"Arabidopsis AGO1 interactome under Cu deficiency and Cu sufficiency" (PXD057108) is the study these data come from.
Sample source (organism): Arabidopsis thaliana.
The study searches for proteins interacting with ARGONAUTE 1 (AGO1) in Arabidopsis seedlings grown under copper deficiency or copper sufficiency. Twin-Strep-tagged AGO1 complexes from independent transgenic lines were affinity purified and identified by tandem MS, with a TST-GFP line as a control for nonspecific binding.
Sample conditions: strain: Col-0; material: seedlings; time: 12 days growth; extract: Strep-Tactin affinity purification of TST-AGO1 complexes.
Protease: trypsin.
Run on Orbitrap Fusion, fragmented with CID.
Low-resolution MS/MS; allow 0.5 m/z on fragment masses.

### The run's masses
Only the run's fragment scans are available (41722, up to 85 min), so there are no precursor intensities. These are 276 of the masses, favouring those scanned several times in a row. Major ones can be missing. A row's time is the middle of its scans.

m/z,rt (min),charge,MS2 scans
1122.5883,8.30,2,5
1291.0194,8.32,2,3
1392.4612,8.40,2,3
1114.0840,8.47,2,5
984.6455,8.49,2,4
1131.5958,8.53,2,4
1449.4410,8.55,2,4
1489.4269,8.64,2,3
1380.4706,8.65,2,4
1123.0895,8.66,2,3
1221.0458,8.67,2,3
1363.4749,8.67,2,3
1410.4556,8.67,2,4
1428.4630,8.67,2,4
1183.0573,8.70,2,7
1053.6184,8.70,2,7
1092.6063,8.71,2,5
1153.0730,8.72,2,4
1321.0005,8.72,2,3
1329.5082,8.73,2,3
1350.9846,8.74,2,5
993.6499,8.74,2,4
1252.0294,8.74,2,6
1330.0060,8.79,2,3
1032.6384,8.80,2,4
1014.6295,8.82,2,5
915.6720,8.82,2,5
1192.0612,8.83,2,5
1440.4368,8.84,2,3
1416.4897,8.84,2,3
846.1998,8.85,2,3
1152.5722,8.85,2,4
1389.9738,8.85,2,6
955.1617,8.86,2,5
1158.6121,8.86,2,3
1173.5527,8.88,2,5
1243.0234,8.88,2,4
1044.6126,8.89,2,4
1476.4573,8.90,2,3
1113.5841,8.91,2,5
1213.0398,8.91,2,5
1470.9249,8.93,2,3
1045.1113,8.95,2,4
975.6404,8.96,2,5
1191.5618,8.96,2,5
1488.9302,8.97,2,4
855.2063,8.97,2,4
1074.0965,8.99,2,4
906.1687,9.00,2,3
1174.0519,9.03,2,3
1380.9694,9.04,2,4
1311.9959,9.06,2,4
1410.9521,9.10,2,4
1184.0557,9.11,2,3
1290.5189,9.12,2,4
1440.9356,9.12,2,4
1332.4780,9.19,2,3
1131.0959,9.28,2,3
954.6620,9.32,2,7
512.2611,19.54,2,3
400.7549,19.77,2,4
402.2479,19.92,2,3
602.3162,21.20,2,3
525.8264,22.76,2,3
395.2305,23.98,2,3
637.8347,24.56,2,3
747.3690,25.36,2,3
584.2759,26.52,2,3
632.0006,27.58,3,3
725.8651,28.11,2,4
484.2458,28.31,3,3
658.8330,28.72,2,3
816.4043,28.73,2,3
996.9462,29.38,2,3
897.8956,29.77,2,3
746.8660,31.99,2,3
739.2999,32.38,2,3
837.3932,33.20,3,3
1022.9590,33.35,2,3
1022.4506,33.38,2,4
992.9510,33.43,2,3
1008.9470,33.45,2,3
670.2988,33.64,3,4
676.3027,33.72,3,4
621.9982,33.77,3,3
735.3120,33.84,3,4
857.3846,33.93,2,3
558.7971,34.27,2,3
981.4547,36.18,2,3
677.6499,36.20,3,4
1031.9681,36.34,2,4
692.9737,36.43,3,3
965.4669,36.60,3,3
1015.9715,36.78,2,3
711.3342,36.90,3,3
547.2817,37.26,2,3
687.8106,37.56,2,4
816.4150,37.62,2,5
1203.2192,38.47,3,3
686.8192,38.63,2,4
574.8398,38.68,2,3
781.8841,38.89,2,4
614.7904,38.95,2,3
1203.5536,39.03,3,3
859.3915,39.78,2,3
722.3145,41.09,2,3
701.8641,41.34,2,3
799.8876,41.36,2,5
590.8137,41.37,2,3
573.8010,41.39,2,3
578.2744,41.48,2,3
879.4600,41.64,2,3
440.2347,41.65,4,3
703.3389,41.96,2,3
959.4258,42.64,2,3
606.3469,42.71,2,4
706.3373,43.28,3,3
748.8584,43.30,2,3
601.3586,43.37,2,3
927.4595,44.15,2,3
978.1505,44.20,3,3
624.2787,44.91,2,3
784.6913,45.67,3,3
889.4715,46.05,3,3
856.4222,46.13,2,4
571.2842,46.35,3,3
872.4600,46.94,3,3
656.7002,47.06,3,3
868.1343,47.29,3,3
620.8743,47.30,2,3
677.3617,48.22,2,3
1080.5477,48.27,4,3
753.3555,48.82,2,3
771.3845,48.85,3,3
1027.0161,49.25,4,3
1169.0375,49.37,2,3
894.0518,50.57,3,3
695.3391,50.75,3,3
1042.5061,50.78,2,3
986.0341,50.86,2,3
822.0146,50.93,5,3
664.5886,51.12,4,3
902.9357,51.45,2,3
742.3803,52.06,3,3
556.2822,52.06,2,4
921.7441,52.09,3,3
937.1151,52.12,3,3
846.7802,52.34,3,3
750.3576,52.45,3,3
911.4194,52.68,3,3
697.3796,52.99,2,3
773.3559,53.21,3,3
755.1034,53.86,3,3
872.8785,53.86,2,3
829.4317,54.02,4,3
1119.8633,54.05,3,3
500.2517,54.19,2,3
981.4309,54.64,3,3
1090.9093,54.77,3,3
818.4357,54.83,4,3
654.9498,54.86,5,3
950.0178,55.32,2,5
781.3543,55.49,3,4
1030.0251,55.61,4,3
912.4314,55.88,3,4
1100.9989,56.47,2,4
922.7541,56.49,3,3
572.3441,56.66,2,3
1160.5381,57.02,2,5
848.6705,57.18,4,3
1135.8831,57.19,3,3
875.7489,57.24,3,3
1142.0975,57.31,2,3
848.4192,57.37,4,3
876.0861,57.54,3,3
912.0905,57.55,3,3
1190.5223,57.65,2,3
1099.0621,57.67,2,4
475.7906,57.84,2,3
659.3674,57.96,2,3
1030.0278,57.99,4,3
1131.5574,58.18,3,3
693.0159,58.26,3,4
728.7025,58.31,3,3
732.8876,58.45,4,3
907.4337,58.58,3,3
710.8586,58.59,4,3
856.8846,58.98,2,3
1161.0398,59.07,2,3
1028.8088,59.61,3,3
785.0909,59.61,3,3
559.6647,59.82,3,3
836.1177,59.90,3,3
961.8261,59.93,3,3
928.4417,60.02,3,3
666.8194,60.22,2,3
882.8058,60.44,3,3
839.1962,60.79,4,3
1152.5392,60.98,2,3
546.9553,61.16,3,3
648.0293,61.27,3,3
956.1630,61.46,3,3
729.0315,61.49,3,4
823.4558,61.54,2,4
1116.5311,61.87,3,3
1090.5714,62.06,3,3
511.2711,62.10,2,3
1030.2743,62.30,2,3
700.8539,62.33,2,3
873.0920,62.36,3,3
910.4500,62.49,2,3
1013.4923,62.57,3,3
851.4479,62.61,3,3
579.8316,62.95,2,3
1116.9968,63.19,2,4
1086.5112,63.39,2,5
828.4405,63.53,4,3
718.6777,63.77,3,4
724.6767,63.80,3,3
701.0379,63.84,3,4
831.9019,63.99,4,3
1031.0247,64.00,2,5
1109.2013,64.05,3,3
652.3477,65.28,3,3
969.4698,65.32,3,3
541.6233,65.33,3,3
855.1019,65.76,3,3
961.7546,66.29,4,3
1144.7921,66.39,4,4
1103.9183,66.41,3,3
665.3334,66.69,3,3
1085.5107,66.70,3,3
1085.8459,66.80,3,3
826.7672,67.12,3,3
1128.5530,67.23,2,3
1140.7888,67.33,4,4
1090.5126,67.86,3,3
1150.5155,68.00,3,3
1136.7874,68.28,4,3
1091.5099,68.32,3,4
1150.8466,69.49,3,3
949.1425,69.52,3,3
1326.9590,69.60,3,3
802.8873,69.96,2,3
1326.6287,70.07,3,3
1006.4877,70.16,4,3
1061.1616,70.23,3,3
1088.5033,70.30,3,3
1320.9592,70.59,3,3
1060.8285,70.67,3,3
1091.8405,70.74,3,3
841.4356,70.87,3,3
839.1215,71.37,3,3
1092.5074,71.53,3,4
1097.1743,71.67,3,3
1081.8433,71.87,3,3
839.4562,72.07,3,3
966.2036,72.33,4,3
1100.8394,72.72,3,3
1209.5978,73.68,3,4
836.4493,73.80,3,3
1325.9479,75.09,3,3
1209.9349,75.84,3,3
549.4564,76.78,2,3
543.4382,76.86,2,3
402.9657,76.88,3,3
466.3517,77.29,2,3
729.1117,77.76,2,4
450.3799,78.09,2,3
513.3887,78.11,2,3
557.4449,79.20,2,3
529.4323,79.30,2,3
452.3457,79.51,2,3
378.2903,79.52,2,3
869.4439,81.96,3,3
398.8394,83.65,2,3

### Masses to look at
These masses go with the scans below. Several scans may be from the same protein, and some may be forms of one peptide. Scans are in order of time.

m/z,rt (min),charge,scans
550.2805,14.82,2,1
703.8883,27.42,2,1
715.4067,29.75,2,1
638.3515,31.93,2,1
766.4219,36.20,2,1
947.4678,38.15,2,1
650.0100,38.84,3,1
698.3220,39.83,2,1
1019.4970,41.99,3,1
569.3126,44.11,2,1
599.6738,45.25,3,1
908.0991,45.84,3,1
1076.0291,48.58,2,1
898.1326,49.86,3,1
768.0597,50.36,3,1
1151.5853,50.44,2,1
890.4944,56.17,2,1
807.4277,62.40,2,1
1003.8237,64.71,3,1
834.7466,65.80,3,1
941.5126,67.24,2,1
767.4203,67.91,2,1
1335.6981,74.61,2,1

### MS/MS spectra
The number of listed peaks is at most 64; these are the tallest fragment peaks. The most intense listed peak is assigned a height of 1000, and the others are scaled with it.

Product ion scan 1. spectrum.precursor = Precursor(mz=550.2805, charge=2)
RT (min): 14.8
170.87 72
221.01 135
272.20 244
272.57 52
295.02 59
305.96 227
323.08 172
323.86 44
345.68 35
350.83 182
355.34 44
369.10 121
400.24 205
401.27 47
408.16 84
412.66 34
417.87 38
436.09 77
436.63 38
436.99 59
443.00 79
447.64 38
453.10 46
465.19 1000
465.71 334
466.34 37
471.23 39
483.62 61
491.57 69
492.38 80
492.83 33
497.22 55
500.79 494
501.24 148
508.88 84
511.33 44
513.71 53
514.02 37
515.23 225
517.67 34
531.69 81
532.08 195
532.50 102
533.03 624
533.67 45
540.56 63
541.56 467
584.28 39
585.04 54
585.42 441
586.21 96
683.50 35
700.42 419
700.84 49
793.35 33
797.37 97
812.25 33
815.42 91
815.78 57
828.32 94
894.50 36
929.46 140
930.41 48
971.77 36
Fragment assignments: y2 272.20; y7++ 350.83; b4 or y3 400.24; y8++ 408.16; y9++ 465.19; y4 471.23; b5-H2O 497.22; y10++ 500.79; y5-NH3 511.33; b5 515.23; precursor-H2O++ 541.56; y6 585.42; y7 700.42; y8-H2O 797.37; y8 815.42; b9 828.32; y9 929.46; y9 iso1 930.41
Proposed peptide: VANDDGGAKPR - 99%

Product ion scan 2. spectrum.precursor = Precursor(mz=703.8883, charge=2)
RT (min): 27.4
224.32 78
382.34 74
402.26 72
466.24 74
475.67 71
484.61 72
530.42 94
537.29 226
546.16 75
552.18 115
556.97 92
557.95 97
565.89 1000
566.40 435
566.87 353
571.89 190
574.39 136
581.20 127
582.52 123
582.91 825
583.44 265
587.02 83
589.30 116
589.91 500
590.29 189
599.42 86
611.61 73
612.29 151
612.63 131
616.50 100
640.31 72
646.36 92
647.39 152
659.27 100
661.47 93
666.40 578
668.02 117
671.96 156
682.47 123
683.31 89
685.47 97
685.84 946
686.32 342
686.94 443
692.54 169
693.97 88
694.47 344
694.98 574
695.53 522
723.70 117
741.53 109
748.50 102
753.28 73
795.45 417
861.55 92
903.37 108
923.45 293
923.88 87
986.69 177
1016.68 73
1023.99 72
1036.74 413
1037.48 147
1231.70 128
Fragment assignments: b4-H2O 466.24; y4 537.29; b9++ 566.40; y9++ 582.91; y10++ 647.39; y5 666.40; precursor-H2O++ 694.98; b6 741.53; y6 795.45; y7 923.45; y8 1036.74
Proposed peptide: IEKLKEEFNTR - 99%

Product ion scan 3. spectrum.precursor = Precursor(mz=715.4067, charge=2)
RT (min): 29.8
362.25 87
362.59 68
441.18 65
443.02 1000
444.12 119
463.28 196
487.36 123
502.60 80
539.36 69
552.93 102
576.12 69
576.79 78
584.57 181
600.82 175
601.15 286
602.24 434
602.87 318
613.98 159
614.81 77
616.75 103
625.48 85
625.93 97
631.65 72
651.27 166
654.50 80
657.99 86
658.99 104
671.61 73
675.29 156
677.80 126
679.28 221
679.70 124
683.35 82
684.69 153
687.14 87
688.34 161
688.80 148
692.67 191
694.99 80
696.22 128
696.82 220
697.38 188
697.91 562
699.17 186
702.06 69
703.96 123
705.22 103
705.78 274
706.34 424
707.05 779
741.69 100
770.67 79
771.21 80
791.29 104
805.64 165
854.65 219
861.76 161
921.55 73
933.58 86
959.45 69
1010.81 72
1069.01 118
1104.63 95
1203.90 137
Fragment assignments: y3 362.25; y4 463.28; y10++ 552.93; y11++ 602.24; b6 625.48; y12++ 658.99; precursor-H2O++ 706.34; y7 805.64; b8 854.65; y8 933.58; y10 1104.63; y11 1203.90
Proposed peptide: LLVGNKNDLTSQK - 99%

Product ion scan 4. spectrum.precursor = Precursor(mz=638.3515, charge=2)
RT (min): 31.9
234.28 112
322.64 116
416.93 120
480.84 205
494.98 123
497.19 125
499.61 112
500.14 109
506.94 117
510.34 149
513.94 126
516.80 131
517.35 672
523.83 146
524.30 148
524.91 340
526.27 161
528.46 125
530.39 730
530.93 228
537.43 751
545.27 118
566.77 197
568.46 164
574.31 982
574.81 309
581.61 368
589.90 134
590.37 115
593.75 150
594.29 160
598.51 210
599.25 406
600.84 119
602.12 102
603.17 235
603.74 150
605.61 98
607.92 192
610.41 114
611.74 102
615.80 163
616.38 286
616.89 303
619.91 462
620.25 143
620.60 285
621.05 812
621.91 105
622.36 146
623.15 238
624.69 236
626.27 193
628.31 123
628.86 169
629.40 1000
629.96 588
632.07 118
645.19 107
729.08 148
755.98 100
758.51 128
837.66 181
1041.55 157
Fragment assignments: y8++ 480.84; b5-H2O or y4-NH3 500.14; y4 517.35; y9++ 530.39; precursor-H2O++ 629.40; y6 758.51
Proposed peptide: SEVSDLKTQLR - 98%

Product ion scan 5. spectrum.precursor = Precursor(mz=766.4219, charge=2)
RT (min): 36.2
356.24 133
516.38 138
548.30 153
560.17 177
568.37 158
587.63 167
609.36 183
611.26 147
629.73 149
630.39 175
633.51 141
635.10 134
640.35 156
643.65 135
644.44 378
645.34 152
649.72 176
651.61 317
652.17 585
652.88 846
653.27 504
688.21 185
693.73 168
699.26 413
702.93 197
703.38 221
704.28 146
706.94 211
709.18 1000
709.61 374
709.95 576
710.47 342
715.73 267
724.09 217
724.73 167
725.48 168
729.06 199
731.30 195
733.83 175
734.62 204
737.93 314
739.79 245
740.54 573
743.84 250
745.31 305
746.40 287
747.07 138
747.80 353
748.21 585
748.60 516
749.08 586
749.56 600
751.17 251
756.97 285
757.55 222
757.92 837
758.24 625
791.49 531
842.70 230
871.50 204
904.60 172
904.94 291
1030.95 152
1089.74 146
Fragment assignments: y10++ 609.36; b6-NH3 611.26; y5 644.44; y5 iso1 645.34; y11++ 652.88; precursor-H2O++ 757.55; y6 791.49; b8-NH3 871.50; y7 904.60
Proposed peptide: INSANQIFNNKLR - 99%

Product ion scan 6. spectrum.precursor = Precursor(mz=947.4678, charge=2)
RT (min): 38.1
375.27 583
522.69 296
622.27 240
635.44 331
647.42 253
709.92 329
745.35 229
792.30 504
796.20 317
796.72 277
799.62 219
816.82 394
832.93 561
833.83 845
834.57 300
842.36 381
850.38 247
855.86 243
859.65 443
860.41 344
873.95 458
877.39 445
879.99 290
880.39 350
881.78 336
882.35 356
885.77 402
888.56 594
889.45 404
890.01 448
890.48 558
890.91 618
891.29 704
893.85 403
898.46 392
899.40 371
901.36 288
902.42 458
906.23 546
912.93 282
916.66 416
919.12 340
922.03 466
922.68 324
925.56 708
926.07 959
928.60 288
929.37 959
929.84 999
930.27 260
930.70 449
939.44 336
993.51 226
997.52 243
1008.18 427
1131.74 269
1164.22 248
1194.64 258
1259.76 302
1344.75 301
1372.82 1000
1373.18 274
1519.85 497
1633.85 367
Fragment assignments: y3 375.27; y5 635.44; y12++ 709.92; b6 745.35; b7 859.65; y7 877.39; b8-H2O 928.60; b10 or y10-H2O 1131.74; b11 1259.76; b12 1372.82; b13 1519.85; b14 1633.85
Proposed peptide: TC(cam)VDRINSANQIFNNK - 99%

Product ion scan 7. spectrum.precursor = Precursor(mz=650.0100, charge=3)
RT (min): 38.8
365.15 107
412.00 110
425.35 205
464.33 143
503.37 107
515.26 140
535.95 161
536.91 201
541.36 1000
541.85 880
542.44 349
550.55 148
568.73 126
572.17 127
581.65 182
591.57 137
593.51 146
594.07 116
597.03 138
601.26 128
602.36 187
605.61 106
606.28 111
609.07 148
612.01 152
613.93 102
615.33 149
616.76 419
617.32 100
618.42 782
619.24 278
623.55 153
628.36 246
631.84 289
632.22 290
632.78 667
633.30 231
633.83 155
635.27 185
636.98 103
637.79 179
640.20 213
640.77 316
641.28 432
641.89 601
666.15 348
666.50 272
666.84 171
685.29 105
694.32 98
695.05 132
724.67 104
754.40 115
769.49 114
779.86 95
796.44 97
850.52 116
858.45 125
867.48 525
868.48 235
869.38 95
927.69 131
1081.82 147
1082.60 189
Fragment assignments: y10++ 464.33; y12++ 541.36; b11++ 616.76; y7 618.42; y7 iso1 619.24; y14++ 641.28; b12++ 666.15; b13++ 694.32; b6 754.40; y16++ 769.49; b15++ 779.86; b7 867.48; b7 iso1 868.48; y10 927.69
Proposed peptide: C(cam)LHQQSLPGPLVGGNVGSK - 99%

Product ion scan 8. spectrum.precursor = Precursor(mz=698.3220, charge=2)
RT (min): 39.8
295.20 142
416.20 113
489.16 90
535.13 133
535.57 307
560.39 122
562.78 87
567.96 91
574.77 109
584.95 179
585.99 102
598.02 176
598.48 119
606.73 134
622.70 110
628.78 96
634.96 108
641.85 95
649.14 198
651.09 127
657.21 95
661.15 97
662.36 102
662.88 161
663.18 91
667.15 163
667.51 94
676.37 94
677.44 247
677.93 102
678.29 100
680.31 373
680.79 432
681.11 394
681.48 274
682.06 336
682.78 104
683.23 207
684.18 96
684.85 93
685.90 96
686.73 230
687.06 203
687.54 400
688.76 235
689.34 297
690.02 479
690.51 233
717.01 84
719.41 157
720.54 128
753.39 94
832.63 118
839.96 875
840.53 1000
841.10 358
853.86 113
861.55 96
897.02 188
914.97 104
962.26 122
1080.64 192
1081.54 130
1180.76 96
Fragment assignments: y5 535.57; b6 677.44; precursor-H2O++ 689.34; y7 719.41; b8 861.55; y10 1080.64; y10 iso1 1081.54
Proposed peptide: SEVDDMALTETGK - 90%

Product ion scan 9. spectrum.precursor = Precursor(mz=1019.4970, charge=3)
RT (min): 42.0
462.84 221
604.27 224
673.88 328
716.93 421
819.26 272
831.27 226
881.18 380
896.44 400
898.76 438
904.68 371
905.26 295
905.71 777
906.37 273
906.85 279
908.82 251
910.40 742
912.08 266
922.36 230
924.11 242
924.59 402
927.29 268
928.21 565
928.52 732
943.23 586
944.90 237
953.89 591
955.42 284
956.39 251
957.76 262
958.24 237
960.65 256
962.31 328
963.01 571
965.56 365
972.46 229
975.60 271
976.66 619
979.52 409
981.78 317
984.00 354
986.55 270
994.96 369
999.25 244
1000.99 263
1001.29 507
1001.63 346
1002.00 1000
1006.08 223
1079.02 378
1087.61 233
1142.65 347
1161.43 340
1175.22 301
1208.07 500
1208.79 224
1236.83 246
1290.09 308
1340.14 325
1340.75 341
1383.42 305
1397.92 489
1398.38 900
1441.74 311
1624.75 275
Fragment assignments: y9++ 462.84; y6-H2O 604.27; y14++ 716.93; b16++ 905.26; y9 924.59; y17++ 928.21; b17++ 953.89; y19-H2O++ 1006.08; y23++ 1208.07; y24++ 1290.09; y25++ 1340.14; y26++ 1397.92; b14 1624.75
Proposed peptide: YVDTYNQGSSSMYQSPPVQSSKPPIPAK - 90%

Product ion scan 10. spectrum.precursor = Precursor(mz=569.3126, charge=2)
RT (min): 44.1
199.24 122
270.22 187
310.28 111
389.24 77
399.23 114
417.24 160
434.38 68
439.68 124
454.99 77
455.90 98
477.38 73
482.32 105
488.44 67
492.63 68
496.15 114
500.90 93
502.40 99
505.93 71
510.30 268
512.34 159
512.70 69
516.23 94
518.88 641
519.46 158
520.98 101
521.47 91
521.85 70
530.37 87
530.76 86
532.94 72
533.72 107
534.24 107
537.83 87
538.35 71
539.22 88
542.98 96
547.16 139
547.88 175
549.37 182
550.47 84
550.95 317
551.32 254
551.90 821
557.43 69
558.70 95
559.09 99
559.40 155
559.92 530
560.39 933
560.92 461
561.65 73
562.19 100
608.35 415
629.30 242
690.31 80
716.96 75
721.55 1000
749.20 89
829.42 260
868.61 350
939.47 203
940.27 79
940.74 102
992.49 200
Fragment assignments: b2 199.24; b3 270.22; a4 389.24; b4-H2O 399.23; b4 417.24; y4 434.38; b5-H2O 512.34; y10++ 518.88; y5 521.47; b5 530.37; precursor-H2O++ 560.39; y6 608.35; y7 721.55; y8 868.61; y9 939.47
Proposed peptide: TPAFLSSSLSK - 99%

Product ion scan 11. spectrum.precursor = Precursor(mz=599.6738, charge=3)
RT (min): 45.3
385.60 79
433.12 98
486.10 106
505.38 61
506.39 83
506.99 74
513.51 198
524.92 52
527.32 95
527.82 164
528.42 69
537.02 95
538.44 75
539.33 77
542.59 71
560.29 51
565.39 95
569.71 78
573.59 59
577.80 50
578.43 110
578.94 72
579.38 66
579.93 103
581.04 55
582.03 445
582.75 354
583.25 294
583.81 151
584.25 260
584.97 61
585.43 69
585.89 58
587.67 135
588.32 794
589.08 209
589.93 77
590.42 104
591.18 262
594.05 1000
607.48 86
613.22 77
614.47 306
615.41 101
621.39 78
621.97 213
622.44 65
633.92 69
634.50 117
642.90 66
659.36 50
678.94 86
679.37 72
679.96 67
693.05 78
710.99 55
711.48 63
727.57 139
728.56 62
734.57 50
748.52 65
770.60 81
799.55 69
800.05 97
Fragment assignments: y7++ 433.12; y4 513.51; precursor-H2O+++ 594.05; y5 614.47; y5 iso1 615.41; y11++ 678.94; y6 727.57; y6 iso1 728.56
Proposed peptide: QALKDLYTHLTPIQR - 98%

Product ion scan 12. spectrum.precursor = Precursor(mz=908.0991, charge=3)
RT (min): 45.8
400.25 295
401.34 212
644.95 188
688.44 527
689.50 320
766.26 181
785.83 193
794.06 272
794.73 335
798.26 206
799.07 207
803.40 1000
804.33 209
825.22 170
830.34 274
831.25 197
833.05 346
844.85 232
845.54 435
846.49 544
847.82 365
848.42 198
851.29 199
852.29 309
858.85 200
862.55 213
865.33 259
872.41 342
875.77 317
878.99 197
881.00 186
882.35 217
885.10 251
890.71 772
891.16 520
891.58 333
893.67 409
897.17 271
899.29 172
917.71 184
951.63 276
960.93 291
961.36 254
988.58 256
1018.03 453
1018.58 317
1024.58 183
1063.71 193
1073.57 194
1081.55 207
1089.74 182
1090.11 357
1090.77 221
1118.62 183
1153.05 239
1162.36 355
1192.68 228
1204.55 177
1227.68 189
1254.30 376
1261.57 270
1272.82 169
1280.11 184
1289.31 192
Fragment assignments: y4 400.25; y8 688.44; y16++ 766.26; y9 803.40; y9 iso1 804.33; b16-H2O++ 845.54; y18++ 881.00; b18-H2O++ 951.63; b18++ 960.93; b19++ 1018.03; b21++ 1090.11; b22++ 1118.62; b23-H2O++ 1153.05; b23++ 1162.36; b11 1192.68; y24++ 1204.55
Proposed peptide: SEVDDMALTETGKESNIVDGSGSPGVK - 90%

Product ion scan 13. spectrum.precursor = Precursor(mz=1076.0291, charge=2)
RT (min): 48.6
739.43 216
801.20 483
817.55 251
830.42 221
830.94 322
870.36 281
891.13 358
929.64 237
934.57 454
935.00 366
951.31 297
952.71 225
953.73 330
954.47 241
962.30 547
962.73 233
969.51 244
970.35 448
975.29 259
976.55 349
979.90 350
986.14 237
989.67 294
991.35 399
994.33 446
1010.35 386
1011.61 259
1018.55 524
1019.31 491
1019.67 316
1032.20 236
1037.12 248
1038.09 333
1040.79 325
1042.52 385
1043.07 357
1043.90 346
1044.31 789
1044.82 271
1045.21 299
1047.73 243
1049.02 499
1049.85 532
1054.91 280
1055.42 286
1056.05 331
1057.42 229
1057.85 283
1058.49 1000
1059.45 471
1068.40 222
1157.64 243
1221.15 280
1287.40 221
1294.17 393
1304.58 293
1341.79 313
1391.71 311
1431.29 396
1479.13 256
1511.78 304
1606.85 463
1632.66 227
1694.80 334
Fragment assignments: y17++ 891.13; b11 994.33; y20++ 1040.79; y9 1042.52; y10 1157.64; y11 1304.58; y12 1391.71; y15 1606.85
Proposed peptide: AEVASSGASSFDELPDALKEK - 90%

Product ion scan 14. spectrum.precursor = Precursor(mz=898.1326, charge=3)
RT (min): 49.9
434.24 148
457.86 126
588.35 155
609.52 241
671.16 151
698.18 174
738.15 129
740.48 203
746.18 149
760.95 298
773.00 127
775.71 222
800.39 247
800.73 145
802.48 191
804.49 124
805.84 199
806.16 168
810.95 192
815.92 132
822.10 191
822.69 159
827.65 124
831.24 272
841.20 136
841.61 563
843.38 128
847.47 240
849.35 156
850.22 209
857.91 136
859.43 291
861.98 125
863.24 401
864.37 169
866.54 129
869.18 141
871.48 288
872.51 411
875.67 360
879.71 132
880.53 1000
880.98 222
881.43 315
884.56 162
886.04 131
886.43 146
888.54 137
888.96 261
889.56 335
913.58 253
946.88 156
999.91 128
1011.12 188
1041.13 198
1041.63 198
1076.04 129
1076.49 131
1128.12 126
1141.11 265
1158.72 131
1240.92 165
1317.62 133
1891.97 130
Fragment assignments: y5 588.35; y14++ 775.71; y7 800.39; y24+++ 822.10; y16++ 847.47; b25+++ 849.35; b18-H2O++ 880.98; b18++ 889.56; y8 913.58; b19++ 946.88; y21++ 1076.49; b19 1891.97
Proposed peptide: VEAIKAEVASSGASSFDELPDALKEK selected as M+1 - 55%

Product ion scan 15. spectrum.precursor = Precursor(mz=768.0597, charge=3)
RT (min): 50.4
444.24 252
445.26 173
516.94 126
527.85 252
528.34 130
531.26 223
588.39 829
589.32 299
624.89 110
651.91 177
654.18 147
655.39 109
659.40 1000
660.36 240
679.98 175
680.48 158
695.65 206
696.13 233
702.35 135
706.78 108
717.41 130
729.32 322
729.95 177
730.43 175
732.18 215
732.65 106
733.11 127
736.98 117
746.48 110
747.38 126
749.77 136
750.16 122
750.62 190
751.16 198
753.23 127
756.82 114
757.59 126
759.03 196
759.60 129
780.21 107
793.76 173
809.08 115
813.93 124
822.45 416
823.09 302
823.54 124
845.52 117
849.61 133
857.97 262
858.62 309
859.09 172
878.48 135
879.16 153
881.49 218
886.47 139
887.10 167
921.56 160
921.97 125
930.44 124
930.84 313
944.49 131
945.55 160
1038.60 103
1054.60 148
Fragment assignments: y4 444.24; y5 531.26; y6 588.39; y6 iso1 589.32; b13++ 624.89; y7 659.40; y7 iso1 660.36; y14++ 679.98; b7 717.41; y15++ 729.32; y17++ 793.76; b17++ 822.45; b9 845.52; b18++ 857.97; y19++ 878.48; b19++ 886.47; y20++ 921.97; b10 944.49; y11 1054.60
Proposed peptide: KFALSGIGAVGC(cam)SPNALAGSPDGR - 99%

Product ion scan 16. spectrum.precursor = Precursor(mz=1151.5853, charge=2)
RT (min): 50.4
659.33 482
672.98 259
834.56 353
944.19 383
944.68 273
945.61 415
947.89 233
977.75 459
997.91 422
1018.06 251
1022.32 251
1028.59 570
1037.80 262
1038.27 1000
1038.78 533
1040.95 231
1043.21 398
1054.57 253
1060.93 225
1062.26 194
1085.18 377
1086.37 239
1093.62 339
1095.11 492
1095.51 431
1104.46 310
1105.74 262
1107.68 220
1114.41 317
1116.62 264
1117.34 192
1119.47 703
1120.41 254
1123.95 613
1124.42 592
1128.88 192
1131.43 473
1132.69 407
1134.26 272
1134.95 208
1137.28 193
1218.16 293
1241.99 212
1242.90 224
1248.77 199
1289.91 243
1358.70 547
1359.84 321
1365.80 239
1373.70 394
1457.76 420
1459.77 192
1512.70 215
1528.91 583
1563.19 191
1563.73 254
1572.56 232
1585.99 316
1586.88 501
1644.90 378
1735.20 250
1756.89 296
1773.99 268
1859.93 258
Same neutral mass as scan 15, at another charge and at about the same time. The peaks in common include scan 15's b10, y7 and y11.
Fragment assignments: y7 659.33; b10 944.68; y11 1054.57; b13 1248.77; y14 1358.70; y14 iso1 1359.84; y15 1457.76; b15 1459.77; y16 1528.91; y17 1585.99
Proposed peptide: KFALSGIGAVGC(cam)SPNALAGSPDGR - 90%

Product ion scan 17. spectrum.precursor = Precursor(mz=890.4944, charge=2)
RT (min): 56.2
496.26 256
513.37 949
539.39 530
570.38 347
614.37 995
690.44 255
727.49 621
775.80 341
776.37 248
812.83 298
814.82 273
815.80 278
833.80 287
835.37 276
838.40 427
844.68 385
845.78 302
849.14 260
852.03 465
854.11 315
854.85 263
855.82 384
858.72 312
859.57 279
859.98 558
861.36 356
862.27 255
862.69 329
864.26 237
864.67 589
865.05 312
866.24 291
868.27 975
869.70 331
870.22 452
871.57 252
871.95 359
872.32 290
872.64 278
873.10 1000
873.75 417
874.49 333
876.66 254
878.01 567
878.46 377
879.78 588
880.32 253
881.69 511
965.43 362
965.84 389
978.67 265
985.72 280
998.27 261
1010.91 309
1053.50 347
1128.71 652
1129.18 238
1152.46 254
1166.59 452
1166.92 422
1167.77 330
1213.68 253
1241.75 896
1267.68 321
Against scan 11, the neutral mass is about 17.03 Da lighter. Shared peaks include scan 11's y4, y5 and y6.
Fragment assignments: y4-NH3 496.26; y4 513.37; b5 539.39; y5 614.37; y6 727.49; y14++ 835.37; y7 864.67; precursor-H2O++ 881.69; y8 965.84; b9 1053.50; y9 1128.71; b10 1166.59; y10 1241.75; b11 1267.68
Proposed peptide: (pyro)-QALKDLYTHLTPIQR - 99%

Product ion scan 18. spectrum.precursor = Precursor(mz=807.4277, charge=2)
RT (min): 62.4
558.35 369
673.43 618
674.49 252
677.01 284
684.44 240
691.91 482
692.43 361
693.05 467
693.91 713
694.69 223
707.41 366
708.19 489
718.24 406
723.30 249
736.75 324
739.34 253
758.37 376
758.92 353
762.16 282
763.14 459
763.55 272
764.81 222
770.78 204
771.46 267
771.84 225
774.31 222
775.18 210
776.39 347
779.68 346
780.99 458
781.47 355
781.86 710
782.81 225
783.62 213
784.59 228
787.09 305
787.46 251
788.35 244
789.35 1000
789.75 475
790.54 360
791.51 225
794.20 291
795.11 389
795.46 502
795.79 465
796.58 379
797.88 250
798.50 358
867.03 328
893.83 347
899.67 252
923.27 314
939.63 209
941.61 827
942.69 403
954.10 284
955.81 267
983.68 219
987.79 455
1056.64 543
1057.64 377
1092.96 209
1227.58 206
Fragment assignments: b5 558.35; b6 673.43; b6 iso1 674.49; y12++ 707.41; precursor-H2O++ 798.50; y8 941.61; y8 iso1 942.69; y9 1056.64; y9 iso1 1057.64; b11 1227.58
Proposed peptide: SLDELDPEIQSIVR - 90%

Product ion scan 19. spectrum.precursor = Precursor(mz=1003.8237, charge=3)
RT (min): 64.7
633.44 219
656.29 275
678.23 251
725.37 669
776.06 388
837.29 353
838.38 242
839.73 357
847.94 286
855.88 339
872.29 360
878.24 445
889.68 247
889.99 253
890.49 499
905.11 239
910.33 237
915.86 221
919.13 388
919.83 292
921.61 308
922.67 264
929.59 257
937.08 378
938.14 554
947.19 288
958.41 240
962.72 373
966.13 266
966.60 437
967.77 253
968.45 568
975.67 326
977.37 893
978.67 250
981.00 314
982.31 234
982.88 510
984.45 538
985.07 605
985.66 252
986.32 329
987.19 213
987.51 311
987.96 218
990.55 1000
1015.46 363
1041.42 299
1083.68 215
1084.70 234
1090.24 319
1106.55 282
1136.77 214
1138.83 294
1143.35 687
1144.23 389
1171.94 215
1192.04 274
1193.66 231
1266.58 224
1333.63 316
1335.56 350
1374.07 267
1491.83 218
Fragment assignments: no ion series assigned
Proposed peptide: unassigned

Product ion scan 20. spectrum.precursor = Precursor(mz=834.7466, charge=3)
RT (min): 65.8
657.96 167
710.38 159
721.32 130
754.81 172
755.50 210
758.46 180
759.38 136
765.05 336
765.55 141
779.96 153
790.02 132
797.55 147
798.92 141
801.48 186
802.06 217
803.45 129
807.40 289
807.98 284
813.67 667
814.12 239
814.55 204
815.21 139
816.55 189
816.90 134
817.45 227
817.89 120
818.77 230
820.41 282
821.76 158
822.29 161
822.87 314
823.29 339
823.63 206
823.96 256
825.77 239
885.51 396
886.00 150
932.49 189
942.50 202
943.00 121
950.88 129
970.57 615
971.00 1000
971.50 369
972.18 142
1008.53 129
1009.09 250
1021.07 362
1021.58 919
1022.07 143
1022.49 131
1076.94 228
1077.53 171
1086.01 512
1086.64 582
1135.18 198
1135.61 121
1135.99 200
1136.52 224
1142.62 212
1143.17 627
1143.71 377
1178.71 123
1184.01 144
Fragment assignments: y6 822.29; y14++ 885.51; y16++ 971.00; y17++ 1021.07; y18++ 1086.01; y19++ 1142.62
Proposed peptide: M(ox)ANETGLDFTEQIITLENKYR - 90%

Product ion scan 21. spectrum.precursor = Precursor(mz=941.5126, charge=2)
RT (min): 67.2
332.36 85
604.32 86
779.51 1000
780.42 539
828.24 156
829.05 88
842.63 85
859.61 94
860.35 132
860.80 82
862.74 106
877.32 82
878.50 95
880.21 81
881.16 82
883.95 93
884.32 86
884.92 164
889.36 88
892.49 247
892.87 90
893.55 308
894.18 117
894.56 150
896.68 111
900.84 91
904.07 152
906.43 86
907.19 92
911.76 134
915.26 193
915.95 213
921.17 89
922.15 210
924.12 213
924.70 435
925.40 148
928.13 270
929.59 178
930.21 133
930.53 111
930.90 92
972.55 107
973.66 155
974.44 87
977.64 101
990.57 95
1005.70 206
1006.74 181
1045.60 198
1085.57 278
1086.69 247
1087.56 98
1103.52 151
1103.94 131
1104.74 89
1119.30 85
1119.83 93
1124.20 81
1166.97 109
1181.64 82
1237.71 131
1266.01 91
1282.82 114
Fragment assignments: y6 779.51; y6 iso1 780.42; b8 877.32; y7 892.49; b9-H2O 972.55; b9 990.57; y8 1005.70; b10-H2O 1085.57; b10 1103.52
Proposed peptide: TLGNSQYILLPFQPYK - 60%

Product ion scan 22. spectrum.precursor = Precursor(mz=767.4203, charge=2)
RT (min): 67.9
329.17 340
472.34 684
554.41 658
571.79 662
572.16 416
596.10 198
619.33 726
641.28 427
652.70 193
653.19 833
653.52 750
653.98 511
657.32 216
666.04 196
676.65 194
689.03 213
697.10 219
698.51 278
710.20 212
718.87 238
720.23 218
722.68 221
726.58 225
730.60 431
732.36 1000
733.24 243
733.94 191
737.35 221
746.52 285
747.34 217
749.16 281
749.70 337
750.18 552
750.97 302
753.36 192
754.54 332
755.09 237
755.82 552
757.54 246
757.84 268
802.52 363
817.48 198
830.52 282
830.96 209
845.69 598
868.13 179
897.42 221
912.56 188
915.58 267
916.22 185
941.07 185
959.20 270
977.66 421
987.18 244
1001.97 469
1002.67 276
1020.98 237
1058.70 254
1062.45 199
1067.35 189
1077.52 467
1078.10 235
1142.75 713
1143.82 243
Fragment assignments: y4 472.34; y10++ 572.16; y5 619.33; y11++ 653.52; y6 732.36; y6 iso1 733.24; b7 802.52; y7 845.69; b8 915.58; y10 1142.75; y10 iso1 1143.82
Proposed peptide: EVYPSLILFPAER - 99%

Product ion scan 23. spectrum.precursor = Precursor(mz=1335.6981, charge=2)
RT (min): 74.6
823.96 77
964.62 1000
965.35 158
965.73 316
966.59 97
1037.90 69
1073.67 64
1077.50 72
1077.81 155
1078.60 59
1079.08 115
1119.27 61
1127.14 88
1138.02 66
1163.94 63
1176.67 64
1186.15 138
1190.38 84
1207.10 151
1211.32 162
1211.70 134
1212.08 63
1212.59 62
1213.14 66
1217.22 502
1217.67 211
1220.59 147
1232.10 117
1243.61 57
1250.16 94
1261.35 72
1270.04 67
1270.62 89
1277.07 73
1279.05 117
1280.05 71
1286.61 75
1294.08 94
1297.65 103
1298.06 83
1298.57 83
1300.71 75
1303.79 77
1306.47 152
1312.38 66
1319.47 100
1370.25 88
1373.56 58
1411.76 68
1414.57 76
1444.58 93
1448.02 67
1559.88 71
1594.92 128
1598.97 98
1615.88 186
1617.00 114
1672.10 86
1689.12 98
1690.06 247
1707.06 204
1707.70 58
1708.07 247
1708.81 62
Fragment assignments: y9 964.62; b10-H2O 1037.90; y10 1077.81; y12 1297.65; y13 1411.76; y15-NH3 1598.97; y15 1615.88; y15 iso1 1617.00; b16-H2O 1689.12; b16-NH3 1690.06; b16 1707.06
Proposed peptide: TTVDVIAELLGFNGYIPAYNTVSGR - 90%

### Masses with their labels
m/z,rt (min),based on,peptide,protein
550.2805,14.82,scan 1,VANDDGGAKPR,"Ribulose bisphosphate carboxylase/oxygenase activase, chloroplastic (A0A5S9WTY3)"
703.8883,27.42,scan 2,IEKLKEEFNTR,CAC3
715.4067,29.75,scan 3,LLVGNKNDLTSQK,RABD2B
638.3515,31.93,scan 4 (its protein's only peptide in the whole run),SEVSDLKTQLR,BETAA-AD (rests on one peptide)
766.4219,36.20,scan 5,INSANQIFNNKLR,At1g29670
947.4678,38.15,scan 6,TC(cam)VDRINSANQIFNNK,At1g29670
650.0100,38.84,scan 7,C(cam)LHQQSLPGPLVGGNVGSK,MAG5
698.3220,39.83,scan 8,SEVDDMALTETGK,MAG5
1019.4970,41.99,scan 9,YVDTYNQGSSSMYQSPPVQSSKPPIPAK,MAG5
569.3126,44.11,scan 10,TPAFLSSSLSK,AGD12
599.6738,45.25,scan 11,QALKDLYTHLTPIQR,CAC3
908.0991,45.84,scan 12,SEVDDMALTETGKESNIVDGSGSPGVK,MAG5
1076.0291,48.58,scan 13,AEVASSGASSFDELPDALKEK,CAC3
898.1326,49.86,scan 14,VEAIKAEVASSGASSFDELPDALKEK selected as M+1 (uncertain),"CAC3, if the peptide is right"
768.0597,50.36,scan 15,KFALSGIGAVGC(cam)SPNALAGSPDGR,At1g29670
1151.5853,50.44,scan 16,KFALSGIGAVGC(cam)SPNALAGSPDGR,At1g29670
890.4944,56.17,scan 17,(pyro)-QALKDLYTHLTPIQR,CAC3
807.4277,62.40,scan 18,SLDELDPEIQSIVR,F27B13.190
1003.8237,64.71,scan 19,unknown,-
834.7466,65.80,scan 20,M(ox)ANETGLDFTEQIITLENKYR,CAC3
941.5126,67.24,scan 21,TLGNSQYILLPFQPYK (uncertain),"MAG5, if the peptide is right"
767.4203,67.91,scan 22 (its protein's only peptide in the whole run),EVYPSLILFPAER,Uncharacterized protein (A0A5S9XDR6) (rests on one peptide)
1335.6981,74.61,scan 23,TTVDVIAELLGFNGYIPAYNTVSGR,At1g29670

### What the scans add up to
- Scans 2, 11, 13, 17 and 20: 4 peptides of Acetyl-coenzyme A carboxylase carboxyl transferase subunit alpha, chloroplastic (CAC3, Q9LD43). These scans cover residues 117-152, 516-526 and 584-604 of its 769 residues. Scan 14 may belong here too.
- Scans 5, 6, 15, 16 and 23: 4 peptides of GDSL esterase/lipase At1g29670 (At1g29670, Q9C7N4). These scans cover residues 76-100 and 214-255 of its 363 residues.
- Scans 7, 8, 9 and 12: 4 peptides of Protein transport protein SEC16A homolog (MAG5, Q9FGK9). These scans cover residues 118-144, 586-604 and 1192-1219 of its 1350 residues. Scan 21 may belong here too.